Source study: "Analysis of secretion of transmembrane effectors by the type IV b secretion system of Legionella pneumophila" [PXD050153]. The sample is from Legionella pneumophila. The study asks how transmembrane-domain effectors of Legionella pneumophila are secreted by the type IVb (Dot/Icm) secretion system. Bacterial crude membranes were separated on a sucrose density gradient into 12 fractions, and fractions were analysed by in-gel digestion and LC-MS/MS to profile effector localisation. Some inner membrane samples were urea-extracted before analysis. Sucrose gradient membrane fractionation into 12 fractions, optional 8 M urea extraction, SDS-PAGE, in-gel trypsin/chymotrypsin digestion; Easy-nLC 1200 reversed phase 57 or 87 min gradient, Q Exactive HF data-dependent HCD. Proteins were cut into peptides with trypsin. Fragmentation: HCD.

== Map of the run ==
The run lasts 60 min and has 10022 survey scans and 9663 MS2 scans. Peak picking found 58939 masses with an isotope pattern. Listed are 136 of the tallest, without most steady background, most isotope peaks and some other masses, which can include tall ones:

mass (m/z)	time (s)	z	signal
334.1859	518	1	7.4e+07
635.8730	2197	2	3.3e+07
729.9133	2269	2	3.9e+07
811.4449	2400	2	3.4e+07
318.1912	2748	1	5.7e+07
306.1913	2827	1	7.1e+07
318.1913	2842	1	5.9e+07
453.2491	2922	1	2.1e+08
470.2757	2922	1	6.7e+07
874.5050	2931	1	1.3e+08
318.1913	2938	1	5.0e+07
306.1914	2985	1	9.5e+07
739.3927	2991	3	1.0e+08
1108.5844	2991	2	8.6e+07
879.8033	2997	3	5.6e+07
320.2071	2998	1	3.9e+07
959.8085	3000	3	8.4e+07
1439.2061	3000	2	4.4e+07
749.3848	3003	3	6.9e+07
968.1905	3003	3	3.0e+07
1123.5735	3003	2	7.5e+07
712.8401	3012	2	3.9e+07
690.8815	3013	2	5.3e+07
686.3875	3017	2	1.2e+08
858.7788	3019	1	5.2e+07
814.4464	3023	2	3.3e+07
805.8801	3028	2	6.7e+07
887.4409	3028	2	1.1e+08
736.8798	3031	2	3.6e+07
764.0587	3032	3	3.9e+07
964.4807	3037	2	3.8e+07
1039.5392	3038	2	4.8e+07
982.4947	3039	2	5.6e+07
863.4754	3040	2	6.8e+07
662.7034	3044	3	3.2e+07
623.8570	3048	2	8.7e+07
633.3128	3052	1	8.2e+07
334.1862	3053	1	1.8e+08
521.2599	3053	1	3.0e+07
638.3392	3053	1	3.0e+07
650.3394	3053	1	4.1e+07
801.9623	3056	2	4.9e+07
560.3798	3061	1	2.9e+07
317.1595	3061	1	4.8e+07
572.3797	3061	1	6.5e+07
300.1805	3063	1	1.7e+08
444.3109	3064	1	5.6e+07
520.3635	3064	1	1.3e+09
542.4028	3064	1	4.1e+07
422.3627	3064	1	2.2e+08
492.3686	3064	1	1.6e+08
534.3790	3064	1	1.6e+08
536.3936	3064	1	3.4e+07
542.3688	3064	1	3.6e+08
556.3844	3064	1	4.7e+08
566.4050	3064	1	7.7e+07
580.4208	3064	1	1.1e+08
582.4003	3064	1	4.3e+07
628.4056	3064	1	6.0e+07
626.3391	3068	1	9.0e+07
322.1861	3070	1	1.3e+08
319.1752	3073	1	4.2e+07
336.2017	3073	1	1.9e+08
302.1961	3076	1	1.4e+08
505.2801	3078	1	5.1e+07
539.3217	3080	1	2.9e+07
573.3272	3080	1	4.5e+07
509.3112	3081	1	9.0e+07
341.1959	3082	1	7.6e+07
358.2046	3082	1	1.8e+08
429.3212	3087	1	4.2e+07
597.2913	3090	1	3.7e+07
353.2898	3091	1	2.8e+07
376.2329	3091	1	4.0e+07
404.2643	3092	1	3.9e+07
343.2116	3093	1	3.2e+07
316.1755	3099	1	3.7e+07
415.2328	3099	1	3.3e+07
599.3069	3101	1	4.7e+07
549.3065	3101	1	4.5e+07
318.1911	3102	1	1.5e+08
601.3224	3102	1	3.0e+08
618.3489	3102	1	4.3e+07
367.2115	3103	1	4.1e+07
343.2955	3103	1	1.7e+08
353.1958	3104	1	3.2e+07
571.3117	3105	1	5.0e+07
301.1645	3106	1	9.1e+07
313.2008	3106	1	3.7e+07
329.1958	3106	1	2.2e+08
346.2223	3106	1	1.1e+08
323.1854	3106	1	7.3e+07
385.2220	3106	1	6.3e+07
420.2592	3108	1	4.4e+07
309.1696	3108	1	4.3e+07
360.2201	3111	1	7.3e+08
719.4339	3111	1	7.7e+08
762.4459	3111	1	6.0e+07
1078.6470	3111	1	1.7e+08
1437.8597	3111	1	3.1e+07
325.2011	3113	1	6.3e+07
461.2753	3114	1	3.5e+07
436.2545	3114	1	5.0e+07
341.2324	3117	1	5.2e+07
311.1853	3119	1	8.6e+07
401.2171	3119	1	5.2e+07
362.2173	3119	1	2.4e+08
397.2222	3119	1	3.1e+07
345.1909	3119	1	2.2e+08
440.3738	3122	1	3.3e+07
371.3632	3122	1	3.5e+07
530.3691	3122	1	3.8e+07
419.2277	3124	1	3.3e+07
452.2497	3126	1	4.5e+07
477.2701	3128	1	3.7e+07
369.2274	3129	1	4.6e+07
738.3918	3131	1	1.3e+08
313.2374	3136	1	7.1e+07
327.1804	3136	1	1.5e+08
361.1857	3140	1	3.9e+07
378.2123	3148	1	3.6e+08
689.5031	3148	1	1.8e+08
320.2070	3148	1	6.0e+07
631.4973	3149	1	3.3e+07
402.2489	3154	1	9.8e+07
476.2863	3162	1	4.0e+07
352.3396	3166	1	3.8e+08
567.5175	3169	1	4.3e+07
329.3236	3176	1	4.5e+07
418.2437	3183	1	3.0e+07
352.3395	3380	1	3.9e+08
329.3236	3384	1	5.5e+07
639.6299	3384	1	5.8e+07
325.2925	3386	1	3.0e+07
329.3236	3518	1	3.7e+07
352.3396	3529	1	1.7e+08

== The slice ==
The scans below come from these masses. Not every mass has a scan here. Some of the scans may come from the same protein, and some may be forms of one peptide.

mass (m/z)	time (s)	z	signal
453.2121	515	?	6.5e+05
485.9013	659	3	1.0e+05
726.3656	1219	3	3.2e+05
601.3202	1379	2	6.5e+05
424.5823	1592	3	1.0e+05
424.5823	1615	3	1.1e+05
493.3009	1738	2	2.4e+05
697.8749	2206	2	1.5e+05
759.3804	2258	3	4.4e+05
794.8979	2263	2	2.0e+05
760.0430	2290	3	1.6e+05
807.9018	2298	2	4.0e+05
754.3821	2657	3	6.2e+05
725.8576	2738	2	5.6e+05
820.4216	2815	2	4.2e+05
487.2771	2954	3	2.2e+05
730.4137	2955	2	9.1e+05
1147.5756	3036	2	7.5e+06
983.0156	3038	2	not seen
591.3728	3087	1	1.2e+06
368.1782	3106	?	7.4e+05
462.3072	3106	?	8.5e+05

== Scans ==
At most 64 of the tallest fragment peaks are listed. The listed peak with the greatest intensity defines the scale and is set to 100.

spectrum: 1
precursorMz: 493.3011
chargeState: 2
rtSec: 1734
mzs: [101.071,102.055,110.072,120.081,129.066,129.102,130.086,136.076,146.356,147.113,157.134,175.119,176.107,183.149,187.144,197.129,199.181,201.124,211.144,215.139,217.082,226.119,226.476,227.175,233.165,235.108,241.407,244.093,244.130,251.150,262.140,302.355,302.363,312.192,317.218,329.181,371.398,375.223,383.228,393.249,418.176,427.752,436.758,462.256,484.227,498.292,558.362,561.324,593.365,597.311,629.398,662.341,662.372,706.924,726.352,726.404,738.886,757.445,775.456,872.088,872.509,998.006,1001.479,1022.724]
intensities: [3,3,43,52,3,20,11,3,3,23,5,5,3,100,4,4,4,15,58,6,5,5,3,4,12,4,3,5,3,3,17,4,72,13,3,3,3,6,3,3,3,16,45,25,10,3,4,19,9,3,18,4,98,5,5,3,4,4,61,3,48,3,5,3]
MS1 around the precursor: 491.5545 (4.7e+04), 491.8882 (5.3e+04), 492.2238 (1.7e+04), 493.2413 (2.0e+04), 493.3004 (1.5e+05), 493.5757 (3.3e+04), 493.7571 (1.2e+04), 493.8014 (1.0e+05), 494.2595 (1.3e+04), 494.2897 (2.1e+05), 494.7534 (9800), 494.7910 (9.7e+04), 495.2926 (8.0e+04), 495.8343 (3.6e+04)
Labelled peaks: 147.113 [y1 +K] | 262.140 [y2 +D] | 375.223 [y3 +I] | 462.256 [y4 +S] | 561.324 [y5 +V] | 662.372 [y6 +T] | 775.456 [y7 +L] | 872.509 [y8 +P] | 436.758 [y8^2] | 211.144 [b2 +IP] | 129.102 [y1-18] | 130.086 [y1-17] | 244.130 [y2-18] | 757.445 [y7-18] | 427.752 [y8-18^2] | 593.365 [b6-18] | 183.149 [a2] | 187.144 [internal LT-28] | 197.129 [internal LT-18] | 201.124 [internal TV] | 215.139 [internal LT] | 312.192 [internal PLT] | 498.292 [internal PLTVS]
Candidate peptides:
1. IPLTVSIDK, probability 99%
Probable second peptide in the scan: IFTDFQELHGDR/3 at m/z 493.24, with 175.119 [y1] | 484.227 [y4] | 597.311 [y5] | 726.352 [y6] | 1001.479 [y8]

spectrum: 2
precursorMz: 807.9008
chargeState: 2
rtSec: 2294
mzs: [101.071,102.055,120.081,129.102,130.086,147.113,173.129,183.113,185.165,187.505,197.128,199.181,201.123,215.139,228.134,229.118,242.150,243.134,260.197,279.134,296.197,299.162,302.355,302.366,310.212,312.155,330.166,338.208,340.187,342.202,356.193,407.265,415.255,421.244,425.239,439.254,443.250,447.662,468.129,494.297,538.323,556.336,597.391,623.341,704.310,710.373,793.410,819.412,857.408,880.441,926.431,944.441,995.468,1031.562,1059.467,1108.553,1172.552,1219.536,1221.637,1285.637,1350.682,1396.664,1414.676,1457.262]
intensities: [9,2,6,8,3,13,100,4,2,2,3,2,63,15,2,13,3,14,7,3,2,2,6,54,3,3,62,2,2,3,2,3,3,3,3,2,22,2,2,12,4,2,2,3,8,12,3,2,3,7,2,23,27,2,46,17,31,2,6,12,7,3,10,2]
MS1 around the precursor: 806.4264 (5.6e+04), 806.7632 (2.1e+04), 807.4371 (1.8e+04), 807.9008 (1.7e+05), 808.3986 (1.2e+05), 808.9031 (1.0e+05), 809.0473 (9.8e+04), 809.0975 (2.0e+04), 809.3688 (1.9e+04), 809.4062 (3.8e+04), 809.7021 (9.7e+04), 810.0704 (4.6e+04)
Labelled peaks: 147.113 [y1 +K] | 260.197 [y2 +L] | 407.265 [y3 +F] | 494.297 [y4 +S] | 623.341 [y5 +E] | 710.373 [y6 +S] | 857.408 [y7 +M[Oxidation]] | 944.441 [y8 +S] | 1059.467 [y9 +D] | 1172.552 [y10 +L] | 1285.637 [y11 +L] | 1414.676 [y12 +E] | 201.123 [b2 +TV] | 330.166 [b3 +E] | 443.250 [b4 +L] | 556.336 [b5 +L] | 129.102 [y1-18] | 130.086 [y1-17] | 793.410 [y7-64] | 880.441 [y8-64] | 926.431 [y8-18] | 995.468 [y9-64] | 1108.553 [y10-64] | 1221.637 [y11-64] | 1350.682 [y12-64] | 1396.664 [y12-18] | 183.113 [b2-18] | 312.155 [b3-18] | 425.239 [b4-18] | 538.323 [b5-18] | 173.129 [a2] | 415.255 [a4] | 215.139 [internal EL-28] | 229.118 [internal VE] | 243.134 [internal EL] | 342.202 [internal VEL] | 102.055 [E immonium] | 120.081 [F immonium]
Candidate peptides:
1. TVELLDSM[Oxidation]SESFLK, probability 99%

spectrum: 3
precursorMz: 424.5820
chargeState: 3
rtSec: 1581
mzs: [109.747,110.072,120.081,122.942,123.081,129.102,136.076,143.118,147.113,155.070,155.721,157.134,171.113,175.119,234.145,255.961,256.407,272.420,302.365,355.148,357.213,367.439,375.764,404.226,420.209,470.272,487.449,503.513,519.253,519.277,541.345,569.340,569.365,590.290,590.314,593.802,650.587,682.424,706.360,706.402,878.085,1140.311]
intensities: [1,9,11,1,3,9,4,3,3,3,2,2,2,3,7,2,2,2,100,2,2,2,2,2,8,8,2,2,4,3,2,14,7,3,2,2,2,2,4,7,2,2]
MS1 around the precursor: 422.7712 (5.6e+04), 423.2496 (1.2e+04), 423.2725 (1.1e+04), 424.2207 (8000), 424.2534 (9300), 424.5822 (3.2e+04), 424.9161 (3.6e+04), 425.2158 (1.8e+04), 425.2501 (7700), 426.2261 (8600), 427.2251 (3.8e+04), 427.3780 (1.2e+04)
Labelled peaks: 147.113 [y1 +K] | 234.145 [y2 +S] | 420.209 [y4 +AD] | 519.277 [y5 +V] | 590.314 [y6 +A] | 470.272 [b4] | 569.340 [b5 +V] | 682.424 [b6 +L] | 129.102 [y1-18] | 541.345 [a5]
Candidate peptides:
1. RLEAVLAVADSK, probability 98%

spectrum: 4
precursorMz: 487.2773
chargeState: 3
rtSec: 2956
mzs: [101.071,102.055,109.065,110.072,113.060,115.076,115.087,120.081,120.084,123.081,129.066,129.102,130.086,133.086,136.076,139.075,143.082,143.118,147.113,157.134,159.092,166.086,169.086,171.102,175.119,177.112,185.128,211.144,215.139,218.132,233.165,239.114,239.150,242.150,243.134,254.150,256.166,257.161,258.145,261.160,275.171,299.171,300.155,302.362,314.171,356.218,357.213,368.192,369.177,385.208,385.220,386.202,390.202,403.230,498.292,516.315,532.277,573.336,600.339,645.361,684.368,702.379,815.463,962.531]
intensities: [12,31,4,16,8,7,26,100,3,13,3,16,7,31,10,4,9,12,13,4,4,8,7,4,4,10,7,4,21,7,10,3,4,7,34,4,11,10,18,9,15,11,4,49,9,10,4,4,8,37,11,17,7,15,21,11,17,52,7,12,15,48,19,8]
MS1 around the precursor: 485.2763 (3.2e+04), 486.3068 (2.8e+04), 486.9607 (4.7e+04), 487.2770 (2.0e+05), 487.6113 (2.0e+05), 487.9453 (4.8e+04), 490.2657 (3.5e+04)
Labelled peaks: 147.113 [y1 +K] | 275.171 [y2 +Q] | 403.230 [y3 +Q] | 516.315 [y4 +L] | 573.336 [y5 +G] | 702.379 [y6 +E] | 815.463 [y7 +L] | 962.531 [y8 +F] | 143.082 [b2 +AA] | 256.166 [b3 +I] | 385.208 [b4 +E] | 498.292 [b5 +I] | 645.361 [b6 +F] | 129.102 [y1-18] | 130.086 [y1-17] | 257.161 [y2-18] | 258.145 [y2-17] | 385.220 [y3-18] | 386.202 [y3-17] | 684.368 [y6-18] | 115.087 [a2] | 357.213 [a4] | 157.134 [internal AI-28] | 185.128 [internal AI] | 215.139 [internal IE-28] | 233.165 [internal IF-28] | 242.150 [internal LQ] | 243.134 [internal IE] | 261.160 [internal IF] | 299.171 [internal GLQ] | 300.155 [internal LEG] | 314.171 [internal AIE] | 356.218 [internal IEI] | 390.202 [internal EIF] | 101.071 [Q immonium] | 102.055 [E immonium] | 120.081 [F immonium]
Candidate peptides:
1. AAIEIFLEGLQQK, probability 85%
2. AAIELFLEGLQQK, probability 10%
Mass alone cannot separate the I and L versions.

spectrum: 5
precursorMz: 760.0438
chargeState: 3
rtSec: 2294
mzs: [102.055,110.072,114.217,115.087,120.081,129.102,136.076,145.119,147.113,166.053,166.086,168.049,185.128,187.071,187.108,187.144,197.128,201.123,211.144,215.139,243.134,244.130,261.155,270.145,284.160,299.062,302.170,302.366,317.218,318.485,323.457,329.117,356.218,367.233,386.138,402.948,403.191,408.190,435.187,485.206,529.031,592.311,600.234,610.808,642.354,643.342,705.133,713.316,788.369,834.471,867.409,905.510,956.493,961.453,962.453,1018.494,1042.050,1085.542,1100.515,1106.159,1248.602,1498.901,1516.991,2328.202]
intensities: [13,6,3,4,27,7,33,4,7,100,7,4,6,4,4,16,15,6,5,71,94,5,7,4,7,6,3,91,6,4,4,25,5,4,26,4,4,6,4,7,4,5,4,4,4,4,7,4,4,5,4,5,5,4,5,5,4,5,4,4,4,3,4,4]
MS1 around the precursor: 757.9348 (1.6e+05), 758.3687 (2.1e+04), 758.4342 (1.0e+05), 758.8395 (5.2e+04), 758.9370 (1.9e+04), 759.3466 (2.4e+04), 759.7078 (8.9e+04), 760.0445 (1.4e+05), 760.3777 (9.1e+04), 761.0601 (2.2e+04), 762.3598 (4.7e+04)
Labelled peaks: 147.113 [y1 +K] | 261.155 [y2 +N] | 408.190 [y3 +M[Oxidation]] | 592.311 [y5 +AL] | 956.493 [y8 +HLN] | 1085.542 [y9 +E] | 1248.602 [y10 +Y] | 867.409 [y14^2] | 961.453 [y16^2 +TS] | 243.134 [b2 +LE] | 356.218 [b3 +I] | 129.102 [y1-18] | 244.130 [y2-17] | 642.354 [y6-64] | 215.139 [a2] | 284.160 [internal ITS-18] | 302.170 [internal ITS] | 102.055 [E immonium] | 110.072 [H immonium] | 136.076 [Y immonium]
Candidate peptides:
1. LEITSLNEEYEHLNALM[Oxidation]NK picked at isotope +1, probability 99%

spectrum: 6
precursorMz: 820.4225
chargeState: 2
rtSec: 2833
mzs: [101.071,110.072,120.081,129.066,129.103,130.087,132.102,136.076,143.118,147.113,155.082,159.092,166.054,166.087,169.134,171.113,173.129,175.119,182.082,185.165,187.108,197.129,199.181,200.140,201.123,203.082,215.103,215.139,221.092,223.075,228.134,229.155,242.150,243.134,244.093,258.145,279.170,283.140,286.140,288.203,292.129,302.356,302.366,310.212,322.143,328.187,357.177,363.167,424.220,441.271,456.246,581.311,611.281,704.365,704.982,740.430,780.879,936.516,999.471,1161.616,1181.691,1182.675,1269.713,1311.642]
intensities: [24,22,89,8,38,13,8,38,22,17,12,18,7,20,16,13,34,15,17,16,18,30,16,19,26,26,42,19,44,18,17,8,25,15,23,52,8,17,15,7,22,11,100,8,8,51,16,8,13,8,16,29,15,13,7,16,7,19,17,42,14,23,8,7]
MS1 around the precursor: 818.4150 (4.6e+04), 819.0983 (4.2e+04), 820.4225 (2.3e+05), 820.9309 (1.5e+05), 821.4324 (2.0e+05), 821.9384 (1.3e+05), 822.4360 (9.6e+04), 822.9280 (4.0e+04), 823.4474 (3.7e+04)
Labelled peaks: 147.113 [y1 +K] | 424.220 [y3 +NY] | 999.471 [y8] | 1311.642 [y11 +IQA] | 215.103 [b2 +DV] | 328.187 [b3 +I] | 441.271 [b4 +I] | 129.103 [y1-18] | 130.087 [y1-17] | 187.108 [a2] | 101.071 [Q immonium] | 120.081 [F immonium] | 136.076 [Y immonium] | 159.092 [W immonium]
Candidate peptides:
1. DVIIQAGAWFNNYK picked at isotope +1, probability 65%
2. other, probability 35%

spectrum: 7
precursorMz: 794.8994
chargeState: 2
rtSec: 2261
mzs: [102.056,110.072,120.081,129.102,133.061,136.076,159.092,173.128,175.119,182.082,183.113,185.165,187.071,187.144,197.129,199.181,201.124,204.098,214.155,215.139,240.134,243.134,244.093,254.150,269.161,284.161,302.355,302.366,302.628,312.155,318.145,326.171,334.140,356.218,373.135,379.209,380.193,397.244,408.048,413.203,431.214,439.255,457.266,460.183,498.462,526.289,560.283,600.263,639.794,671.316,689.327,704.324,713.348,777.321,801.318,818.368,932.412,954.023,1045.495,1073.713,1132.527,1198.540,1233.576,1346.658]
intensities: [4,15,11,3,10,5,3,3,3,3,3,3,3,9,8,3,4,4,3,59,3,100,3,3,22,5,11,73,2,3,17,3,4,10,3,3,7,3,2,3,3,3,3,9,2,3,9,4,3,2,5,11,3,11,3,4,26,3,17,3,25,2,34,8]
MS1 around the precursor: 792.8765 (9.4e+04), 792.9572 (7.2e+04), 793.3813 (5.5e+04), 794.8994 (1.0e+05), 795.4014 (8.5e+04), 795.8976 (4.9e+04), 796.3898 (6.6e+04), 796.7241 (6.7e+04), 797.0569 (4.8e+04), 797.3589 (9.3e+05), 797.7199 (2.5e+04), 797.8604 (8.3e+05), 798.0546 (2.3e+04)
Labelled peaks: 269.161 [y2 +HL] | 560.283 [y4 +YQ] | 689.327 [y5 +E] | 818.368 [y6 +E] | 932.412 [y7 +N] | 1045.495 [y8 +L] | 1132.527 [y9 +S] | 1233.576 [y10 +T] | 1346.658 [y11 +I] | 243.134 [b2 +LE] | 356.218 [b3 +I] | 457.266 [b4 +T] | 379.209 [y3-18] | 380.193 [y3-17] | 671.316 [y5-18] | 439.255 [b4-18] | 526.289 [b5-18] | 215.139 [a2] | 173.128 [internal SL-28] | 183.113 [internal SL-18] | 201.124 [internal SL] | 244.093 [internal NE] | 373.135 [internal NEE] | 431.214 [internal EITS] | 102.056 [E immonium] | 110.072 [H immonium] | 136.076 [Y immonium]
Candidate peptides:
1. LEITSLNEEYQHL, probability 99%

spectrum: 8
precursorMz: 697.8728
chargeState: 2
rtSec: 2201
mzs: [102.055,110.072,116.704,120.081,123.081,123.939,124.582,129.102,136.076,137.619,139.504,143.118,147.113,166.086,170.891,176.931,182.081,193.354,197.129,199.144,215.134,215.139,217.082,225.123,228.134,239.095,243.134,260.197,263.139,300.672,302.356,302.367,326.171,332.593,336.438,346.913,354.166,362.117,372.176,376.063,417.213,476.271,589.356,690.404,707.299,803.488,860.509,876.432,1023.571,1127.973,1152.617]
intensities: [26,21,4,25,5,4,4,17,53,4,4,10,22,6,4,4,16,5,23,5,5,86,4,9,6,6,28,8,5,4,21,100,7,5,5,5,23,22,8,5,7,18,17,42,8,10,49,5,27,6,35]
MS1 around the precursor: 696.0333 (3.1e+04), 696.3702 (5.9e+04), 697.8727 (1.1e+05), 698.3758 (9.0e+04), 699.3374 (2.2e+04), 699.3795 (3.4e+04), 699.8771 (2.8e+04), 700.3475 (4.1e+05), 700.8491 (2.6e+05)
Labelled peaks: 147.113 [y1 +K] | 260.197 [y2 +I] | 476.271 [y4 +SE] | 589.356 [y5 +I] | 690.404 [y6 +T] | 803.488 [y7 +L] | 860.509 [y8 +G] | 1023.571 [y9 +Y] | 1152.617 [y10 +E] | 243.134 [b2 +EI] | 372.176 [b3 +E] | 129.102 [y1-18] | 225.123 [b2-18] | 354.166 [b3-18] | 102.055 [a1] | 215.139 [a2] | 217.082 [internal SE] | 136.076 [Y immonium]
Candidate peptides:
1. EIEYGLTISEIK, probability 99%

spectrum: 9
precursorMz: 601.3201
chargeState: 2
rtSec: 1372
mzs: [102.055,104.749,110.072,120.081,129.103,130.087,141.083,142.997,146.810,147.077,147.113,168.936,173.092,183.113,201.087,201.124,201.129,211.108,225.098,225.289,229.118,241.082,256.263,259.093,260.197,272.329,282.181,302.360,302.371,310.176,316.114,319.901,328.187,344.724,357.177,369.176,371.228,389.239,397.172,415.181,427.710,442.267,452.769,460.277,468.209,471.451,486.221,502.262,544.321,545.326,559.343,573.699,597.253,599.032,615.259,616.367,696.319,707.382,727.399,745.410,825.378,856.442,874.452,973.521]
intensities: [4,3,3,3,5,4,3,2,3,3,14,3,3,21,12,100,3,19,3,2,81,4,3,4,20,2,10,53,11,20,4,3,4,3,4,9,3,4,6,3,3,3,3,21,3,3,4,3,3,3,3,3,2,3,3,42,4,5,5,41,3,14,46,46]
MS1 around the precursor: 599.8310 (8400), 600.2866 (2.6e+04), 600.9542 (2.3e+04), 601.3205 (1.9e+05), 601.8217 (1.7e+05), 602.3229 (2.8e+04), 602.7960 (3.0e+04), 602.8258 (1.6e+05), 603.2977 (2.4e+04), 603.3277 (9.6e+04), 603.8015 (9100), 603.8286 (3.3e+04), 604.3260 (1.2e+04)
Labelled peaks: 147.113 [y1 +K] | 260.197 [y2 +I] | 389.239 [y3 +E] | 460.277 [y4 +A] | 559.343 [y5 +V] | 616.367 [y6 +G] | 745.410 [y7 +E] | 874.452 [y8 +E] | 973.521 [y9 +V] | 229.118 [b2 +EV] | 328.187 [b3 +V] | 129.103 [y1-18] | 130.087 [y1-17] | 371.228 [y3-18] | 442.267 [y4-18] | 727.399 [y7-18] | 856.442 [y8-18] | 211.108 [b2-18] | 310.176 [b3-18] | 102.055 [a1] | 201.124 [a2] | 173.092 [internal AE-28] | 201.087 [internal AE] | 241.082 [internal EE-18] | 259.093 [internal EE] | 316.114 [internal EEG] | 357.177 [internal EGVA] | 415.181 [internal VEEG]
Candidate peptides:
1. EVVEEGVAEIK, probability 99%

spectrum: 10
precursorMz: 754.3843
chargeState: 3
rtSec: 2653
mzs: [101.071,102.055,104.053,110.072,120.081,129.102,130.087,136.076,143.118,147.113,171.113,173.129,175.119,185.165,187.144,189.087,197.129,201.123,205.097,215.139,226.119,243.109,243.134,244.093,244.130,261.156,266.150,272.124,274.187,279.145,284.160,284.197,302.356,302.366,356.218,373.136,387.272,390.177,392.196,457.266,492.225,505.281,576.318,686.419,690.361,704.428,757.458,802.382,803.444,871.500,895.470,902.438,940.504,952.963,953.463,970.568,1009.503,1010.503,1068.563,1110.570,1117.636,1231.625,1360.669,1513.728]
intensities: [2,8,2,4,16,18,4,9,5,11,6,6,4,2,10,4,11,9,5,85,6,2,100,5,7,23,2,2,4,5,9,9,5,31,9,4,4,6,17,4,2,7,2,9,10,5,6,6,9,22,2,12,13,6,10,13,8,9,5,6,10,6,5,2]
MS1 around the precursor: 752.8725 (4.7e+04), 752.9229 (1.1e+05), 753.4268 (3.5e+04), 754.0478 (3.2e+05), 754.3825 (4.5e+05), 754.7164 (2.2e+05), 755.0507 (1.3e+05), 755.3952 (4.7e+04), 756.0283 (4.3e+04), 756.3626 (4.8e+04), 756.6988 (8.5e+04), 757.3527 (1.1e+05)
Labelled peaks: 147.113 [y1 +K] | 261.156 [y2 +N] | 392.196 [y3 +M] | 505.281 [y4 +L] | 576.318 [y5 +A] | 690.361 [y6 +N] | 803.444 [y7 +L] | 940.504 [y8 +H] | 1068.563 [y9 +Q] | 1231.625 [y10 +Y] | 1360.669 [y11 +E] | 802.382 [y13^2 +NE] | 902.438 [y15^2 +SL] | 952.963 [y16^2 +T] | 1009.503 [y17^2 +I] | 243.134 [b2 +LE] | 356.218 [b3 +I] | 457.266 [b4 +T] | 129.102 [y1-18] | 130.087 [y1-17] | 244.130 [y2-17] | 215.139 [a2] | 173.129 [internal SL-28] | 189.087 [internal TS] | 201.123 [internal SL] | 244.093 [internal NE] | 373.136 [internal NEE] | 101.071 [Q immonium] | 102.055 [E immonium] | 104.053 [M immonium] | 110.072 [H immonium] | 136.076 [Y immonium] | 953.463 [y16^2 isotope]
Candidate peptides:
1. LEITSLNEEYQHLNALMNK picked at isotope +1, probability 99%

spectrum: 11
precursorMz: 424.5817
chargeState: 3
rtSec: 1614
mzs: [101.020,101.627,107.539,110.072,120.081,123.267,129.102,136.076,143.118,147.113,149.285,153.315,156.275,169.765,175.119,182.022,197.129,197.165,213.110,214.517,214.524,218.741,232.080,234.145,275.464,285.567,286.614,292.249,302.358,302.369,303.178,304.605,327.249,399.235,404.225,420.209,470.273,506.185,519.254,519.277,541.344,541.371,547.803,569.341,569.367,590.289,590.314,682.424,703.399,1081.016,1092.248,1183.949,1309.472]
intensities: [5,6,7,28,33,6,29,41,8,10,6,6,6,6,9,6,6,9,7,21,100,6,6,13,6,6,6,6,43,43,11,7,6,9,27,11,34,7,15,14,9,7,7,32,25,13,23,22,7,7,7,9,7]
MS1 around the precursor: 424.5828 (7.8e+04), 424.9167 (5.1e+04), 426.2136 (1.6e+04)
Same precursor as scan 3. The peaks in common include scan 3's b4, b5, b6, y1, y2, y4, y5 and y6.
Labelled peaks: 147.113 [y1 +K] | 234.145 [y2 +S] | 420.209 [y4 +AD] | 519.277 [y5 +V] | 590.314 [y6 +A] | 703.399 [y7 +L] | 399.235 [b3 +RLE] | 470.273 [b4 +A] | 569.341 [b5 +V] | 682.424 [b6 +L] | 129.102 [y1-18] | 541.344 [a5]
Candidate peptides:
1. RLEAVLAVADSK, probability 99%

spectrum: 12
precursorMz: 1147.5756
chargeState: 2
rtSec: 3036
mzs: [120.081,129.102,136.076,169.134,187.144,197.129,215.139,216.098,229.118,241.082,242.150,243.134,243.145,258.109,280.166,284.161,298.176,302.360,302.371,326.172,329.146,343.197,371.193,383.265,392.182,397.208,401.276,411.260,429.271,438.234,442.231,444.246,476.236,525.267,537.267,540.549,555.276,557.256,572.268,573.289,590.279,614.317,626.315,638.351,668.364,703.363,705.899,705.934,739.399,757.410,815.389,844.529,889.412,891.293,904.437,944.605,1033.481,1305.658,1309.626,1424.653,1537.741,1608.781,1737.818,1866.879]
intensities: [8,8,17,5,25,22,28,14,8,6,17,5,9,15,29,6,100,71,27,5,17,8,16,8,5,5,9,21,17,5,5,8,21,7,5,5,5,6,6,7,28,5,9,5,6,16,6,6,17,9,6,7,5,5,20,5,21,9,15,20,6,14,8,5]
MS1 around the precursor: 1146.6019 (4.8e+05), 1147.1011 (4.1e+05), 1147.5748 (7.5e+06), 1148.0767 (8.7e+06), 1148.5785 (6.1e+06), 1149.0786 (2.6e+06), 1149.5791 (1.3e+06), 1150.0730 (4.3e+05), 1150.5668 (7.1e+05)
Labelled peaks: 476.236 [y4] | 590.279 [y5 +N] | 703.363 [y6 +L] | 904.437 [y8 +SN] | 1033.481 [y9 +E] | 1309.626 [y11 +YI] | 1424.653 [y12 +D] | 1537.741 [y13 +I] | 1608.781 [y14 +A] | 1737.818 [y15 +E] | 215.139 [b2 +IT] | 429.271 [b4 +TI] | 757.410 [b7 +QEA] | 572.268 [y5-18] | 197.129 [b2-18] | 298.176 [b3-18] | 411.260 [b4-18] | 668.364 [b6-18] | 739.399 [b7-18] | 187.144 [a2] | 401.276 [a4] | 229.118 [internal ID] | 242.150 [internal IQ] | 243.134 [internal IE] | 243.145 [internal NK] | 258.109 [internal QE] | 329.146 [internal QEA] | 343.197 [internal TIQ] | 371.193 [internal IQE] | 392.182 [internal IDY] | 442.231 [internal IQEA] | 444.246 [internal TTIQ] | 136.076 [Y immonium]
Candidate peptides:
1. ITTIQEAIDYIESNLNKEEA, probability 99%

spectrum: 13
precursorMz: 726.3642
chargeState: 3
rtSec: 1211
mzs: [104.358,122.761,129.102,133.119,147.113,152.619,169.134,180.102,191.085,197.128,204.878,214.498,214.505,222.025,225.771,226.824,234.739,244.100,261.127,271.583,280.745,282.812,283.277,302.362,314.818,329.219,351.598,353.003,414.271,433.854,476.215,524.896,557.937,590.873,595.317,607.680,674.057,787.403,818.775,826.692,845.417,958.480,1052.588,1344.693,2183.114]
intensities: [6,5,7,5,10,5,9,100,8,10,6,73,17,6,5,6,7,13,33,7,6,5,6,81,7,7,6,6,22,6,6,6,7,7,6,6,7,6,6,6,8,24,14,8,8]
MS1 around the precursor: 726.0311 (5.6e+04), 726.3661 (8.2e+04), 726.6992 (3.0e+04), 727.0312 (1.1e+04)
Labelled peaks: 147.113 [y1 +K] | 414.271 [y4 +PGI] | 1052.588 [y10] | 1344.693 [y12 +YE] | 787.403 [y14^2 +TQ] | 958.480 [y18^2] | 261.127 [b2 +IM[Oxidation]] | 129.102 [y1-18] | 197.128 [b2-64]
Candidate peptides:
1. IM[Oxidation]AGVDTQYEGEARPQPGIK picked at isotope +1, probability 90%

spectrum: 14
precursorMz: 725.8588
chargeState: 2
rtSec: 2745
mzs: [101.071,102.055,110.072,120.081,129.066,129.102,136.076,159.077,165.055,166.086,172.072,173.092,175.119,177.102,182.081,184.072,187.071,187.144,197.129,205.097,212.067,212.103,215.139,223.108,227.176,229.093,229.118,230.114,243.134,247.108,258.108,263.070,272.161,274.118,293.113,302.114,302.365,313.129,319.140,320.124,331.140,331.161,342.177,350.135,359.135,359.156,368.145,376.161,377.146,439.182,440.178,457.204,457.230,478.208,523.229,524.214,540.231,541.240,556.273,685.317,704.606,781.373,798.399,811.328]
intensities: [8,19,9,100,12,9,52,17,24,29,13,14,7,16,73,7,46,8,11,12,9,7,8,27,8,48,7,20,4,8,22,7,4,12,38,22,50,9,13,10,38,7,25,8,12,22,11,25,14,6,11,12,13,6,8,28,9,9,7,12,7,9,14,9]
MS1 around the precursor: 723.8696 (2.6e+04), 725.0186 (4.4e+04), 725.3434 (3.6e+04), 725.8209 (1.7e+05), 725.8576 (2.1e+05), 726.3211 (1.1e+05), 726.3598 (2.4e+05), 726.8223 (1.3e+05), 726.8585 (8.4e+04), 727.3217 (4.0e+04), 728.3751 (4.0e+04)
Labelled peaks: 182.081 [y1 +Y] | 368.145 [y3 +GE] | 439.182 [y4 +A] | 540.231 [y5 +T] | 229.093 [b2 +NN] | 342.177 [b3 +I] | 457.204 [b4 +D] | 556.273 [b5 +V] | 685.317 [b6 +E] | 798.399 [b7 +L] | 293.113 [y2-18] | 350.135 [y3-18] | 212.067 [b2-17] | 440.178 [b4-17] | 781.373 [b7-17] | 212.103 [internal TAG-18] | 230.114 [internal TAG] | 258.108 [internal AGE] | 359.156 [internal TAGE] | 457.230 [internal IDVE] | 102.055 [E immonium] | 136.076 [Y immonium]
Candidate peptides:
1. NNIDVELLTAGEY, probability 99%

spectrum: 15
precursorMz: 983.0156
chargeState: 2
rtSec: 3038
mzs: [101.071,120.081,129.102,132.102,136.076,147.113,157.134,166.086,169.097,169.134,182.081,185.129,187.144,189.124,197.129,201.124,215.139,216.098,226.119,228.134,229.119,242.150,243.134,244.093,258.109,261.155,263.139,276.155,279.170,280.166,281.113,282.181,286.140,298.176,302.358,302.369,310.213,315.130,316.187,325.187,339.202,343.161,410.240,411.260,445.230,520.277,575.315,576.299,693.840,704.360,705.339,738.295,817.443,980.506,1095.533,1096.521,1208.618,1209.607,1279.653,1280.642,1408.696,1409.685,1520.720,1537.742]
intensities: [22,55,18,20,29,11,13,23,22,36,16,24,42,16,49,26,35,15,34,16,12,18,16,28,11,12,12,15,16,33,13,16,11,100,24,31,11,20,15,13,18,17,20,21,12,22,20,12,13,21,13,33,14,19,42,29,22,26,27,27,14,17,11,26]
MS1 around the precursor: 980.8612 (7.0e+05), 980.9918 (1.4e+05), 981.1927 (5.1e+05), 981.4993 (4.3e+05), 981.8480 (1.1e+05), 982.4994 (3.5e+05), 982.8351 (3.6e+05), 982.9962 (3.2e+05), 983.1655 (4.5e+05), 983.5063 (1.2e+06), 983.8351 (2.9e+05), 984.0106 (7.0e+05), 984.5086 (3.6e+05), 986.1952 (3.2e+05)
Against scan 12, the neutral mass is about 329.12 Da lighter. The peaks in common include scan 12's b2. Shifted by that mass: scan 12's y4 to 147.113 (y1 here), y5 to 261.155 (y2 here), y8 to 575.315 (y5 here), y9 to 704.360 (y6 here), y11 to 980.506 (y8 here).
Labelled peaks: 147.113 [y1 +K] | 261.155 [y2 +N] | 575.315 [y5 +SNL] | 704.360 [y6 +E] | 817.443 [y7 +I] | 980.506 [y8 +Y] | 1095.533 [y9 +D] | 1208.618 [y10 +I] | 1279.653 [y11 +A] | 1408.696 [y12 +E] | 215.139 [b2 +IT] | 316.187 [b3 +T] | 129.102 [y1-18] | 197.129 [b2-18] | 298.176 [b3-18] | 411.260 [b4-18] | 187.144 [a2] | 101.071 [Q immonium] | 136.076 [Y immonium]
Candidate peptides:
1. ITTIQEAIDYIESNLNK, probability 99%

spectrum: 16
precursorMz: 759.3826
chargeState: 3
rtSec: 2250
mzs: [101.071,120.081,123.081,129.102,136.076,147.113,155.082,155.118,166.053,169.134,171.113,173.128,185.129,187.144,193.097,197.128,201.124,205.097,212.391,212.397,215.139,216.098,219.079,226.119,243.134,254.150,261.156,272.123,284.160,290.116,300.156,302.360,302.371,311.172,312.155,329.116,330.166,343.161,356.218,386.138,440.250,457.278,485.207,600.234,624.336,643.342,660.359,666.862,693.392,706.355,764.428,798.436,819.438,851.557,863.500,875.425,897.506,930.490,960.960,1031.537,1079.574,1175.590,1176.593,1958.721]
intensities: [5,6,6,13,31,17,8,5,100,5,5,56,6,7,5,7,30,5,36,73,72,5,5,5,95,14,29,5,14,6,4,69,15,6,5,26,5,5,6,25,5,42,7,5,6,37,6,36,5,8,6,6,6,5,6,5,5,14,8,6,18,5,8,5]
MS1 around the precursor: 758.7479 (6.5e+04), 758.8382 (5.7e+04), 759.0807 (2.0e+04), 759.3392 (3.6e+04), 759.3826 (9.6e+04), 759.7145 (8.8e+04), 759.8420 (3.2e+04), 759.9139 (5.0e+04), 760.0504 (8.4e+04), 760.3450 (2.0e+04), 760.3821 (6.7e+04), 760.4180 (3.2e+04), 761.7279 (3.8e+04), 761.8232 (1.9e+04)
Labelled peaks: 147.113 [y1 +K] | 261.156 [y2 +N] | 706.355 [y6] | 819.438 [y7 +L] | 960.960 [y16^2] | 243.134 [b2 +LE] | 356.218 [b3 +I] | 129.102 [y1-18] | 457.278 [y4-64] | 215.139 [a2] | 101.071 [Q immonium] | 136.076 [Y immonium]
Candidate peptides:
1. LEITSLNEEYQHLNALM[Oxidation]NK, probability 90%

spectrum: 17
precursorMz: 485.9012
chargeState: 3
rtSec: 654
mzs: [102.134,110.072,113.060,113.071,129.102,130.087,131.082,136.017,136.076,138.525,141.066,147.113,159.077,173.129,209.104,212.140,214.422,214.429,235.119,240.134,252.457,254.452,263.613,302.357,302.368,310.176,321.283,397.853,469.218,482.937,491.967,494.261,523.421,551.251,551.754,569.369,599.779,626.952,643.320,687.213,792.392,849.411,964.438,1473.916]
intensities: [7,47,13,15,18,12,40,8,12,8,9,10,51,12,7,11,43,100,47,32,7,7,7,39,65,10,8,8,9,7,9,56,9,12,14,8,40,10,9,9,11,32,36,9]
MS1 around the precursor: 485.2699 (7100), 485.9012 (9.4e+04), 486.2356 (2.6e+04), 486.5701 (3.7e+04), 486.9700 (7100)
Labelled peaks: 147.113 [y1 +K] | 310.176 [y2 +Y] | 494.261 [y4 +PS] | 792.392 [y7 +PSN] | 849.411 [y8 +G] | 964.438 [y9 +D] | 551.251 [y10^2 +H] | 599.779 [y11^2 +P] | 159.077 [b2 +GT] | 129.102 [y1-18] | 130.087 [y1-17] | 141.066 [b2-18] | 240.134 [b3-18] | 131.082 [a2] | 235.119 [internal PH] | 110.072 [H immonium] | 136.076 [Y immonium] | 551.754 [y10^2 isotope]
Candidate peptides:
1. GTVPHDGPSNPSYK, probability 99%

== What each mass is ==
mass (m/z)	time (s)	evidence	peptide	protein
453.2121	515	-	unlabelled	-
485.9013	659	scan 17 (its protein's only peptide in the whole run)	GTVPHDGPSNPSYK	cydB (rests on one peptide)
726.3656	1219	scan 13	IM[Oxidation]AGVDTQYEGEARPQPGIK picked at isotope +1	ettA
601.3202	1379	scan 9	EVVEEGVAEIK	ettA
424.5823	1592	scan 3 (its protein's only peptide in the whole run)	RLEAVLAVADSK	hslV (rests on one peptide)
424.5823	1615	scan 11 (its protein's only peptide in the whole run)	RLEAVLAVADSK	hslV (rests on one peptide)
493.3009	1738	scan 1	IPLTVSIDK	Signal peptide peptidase SppA (Protease IV) (Q5ZX77)
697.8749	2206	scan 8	EIEYGLTISEIK	rpoD
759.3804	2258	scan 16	LEITSLNEEYQHLNALM[Oxidation]NK	Signal peptide peptidase SppA (Protease IV) (Q5ZX77)
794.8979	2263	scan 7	LEITSLNEEYQHL	Signal peptide peptidase SppA (Protease IV) (Q5ZX77)
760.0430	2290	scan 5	LEITSLNEEYEHLNALM[Oxidation]NK picked at isotope +1	Signal peptide peptidase SppA (Protease IV) (Q5ZX77) (or a close relative)
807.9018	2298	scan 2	TVELLDSM[Oxidation]SESFLK	rpoD
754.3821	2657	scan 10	LEITSLNEEYQHLNALMNK picked at isotope +1	Signal peptide peptidase SppA (Protease IV) (Q5ZX77)
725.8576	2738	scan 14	NNIDVELLTAGEY	Signal peptide peptidase SppA (Protease IV) (Q5ZX77)
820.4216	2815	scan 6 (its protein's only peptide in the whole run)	DVIIQAGAWFNNYK picked at isotope +1 (uncertain)	cydB, if the peptide is right (rests on one peptide)
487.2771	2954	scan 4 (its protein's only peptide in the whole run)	AAIEIFLEGLQQK	SDR family NAD(P)-dependent oxidoreductase (A0AAN5T8V9) (rests on one peptide)
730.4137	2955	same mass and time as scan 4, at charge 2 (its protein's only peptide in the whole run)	AAIEIFLEGLQQK	SDR family NAD(P)-dependent oxidoreductase (A0AAN5T8V9) (rests on one peptide)
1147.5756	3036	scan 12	ITTIQEAIDYIESNLNKEEA	acpP
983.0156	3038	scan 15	ITTIQEAIDYIESNLNK	acpP
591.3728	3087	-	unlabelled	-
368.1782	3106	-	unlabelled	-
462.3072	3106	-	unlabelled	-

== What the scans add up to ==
- Scans 1, 5, 7, 10, 14 and 16: 5 peptides of Signal peptide peptidase SppA (Protease IV) (lpg0855, Q5ZX77). These scans cover residues 54-72, 155-163 and 206-218 of its 326 residues. 1 of the peptides could also come from a close relative.
- Scans 2 and 8: 2 peptides of RNA polymerase sigma factor RpoD (rpoD, A0A2S6F425). These scans cover residues 250-263 and 355-366 of its 623 residues.
- Scans 9 and 13: 2 peptides of Energy-dependent translational throttle protein EttA (ettA, Q5ZXM8). These scans cover residues 51-70 and 88-98 of its 557 residues.
- Scans 12 and 15: 2 peptides of Acyl carrier protein (acpP, A0A0C9PEF6). These scans cover residues 63-82 of its 82 residues.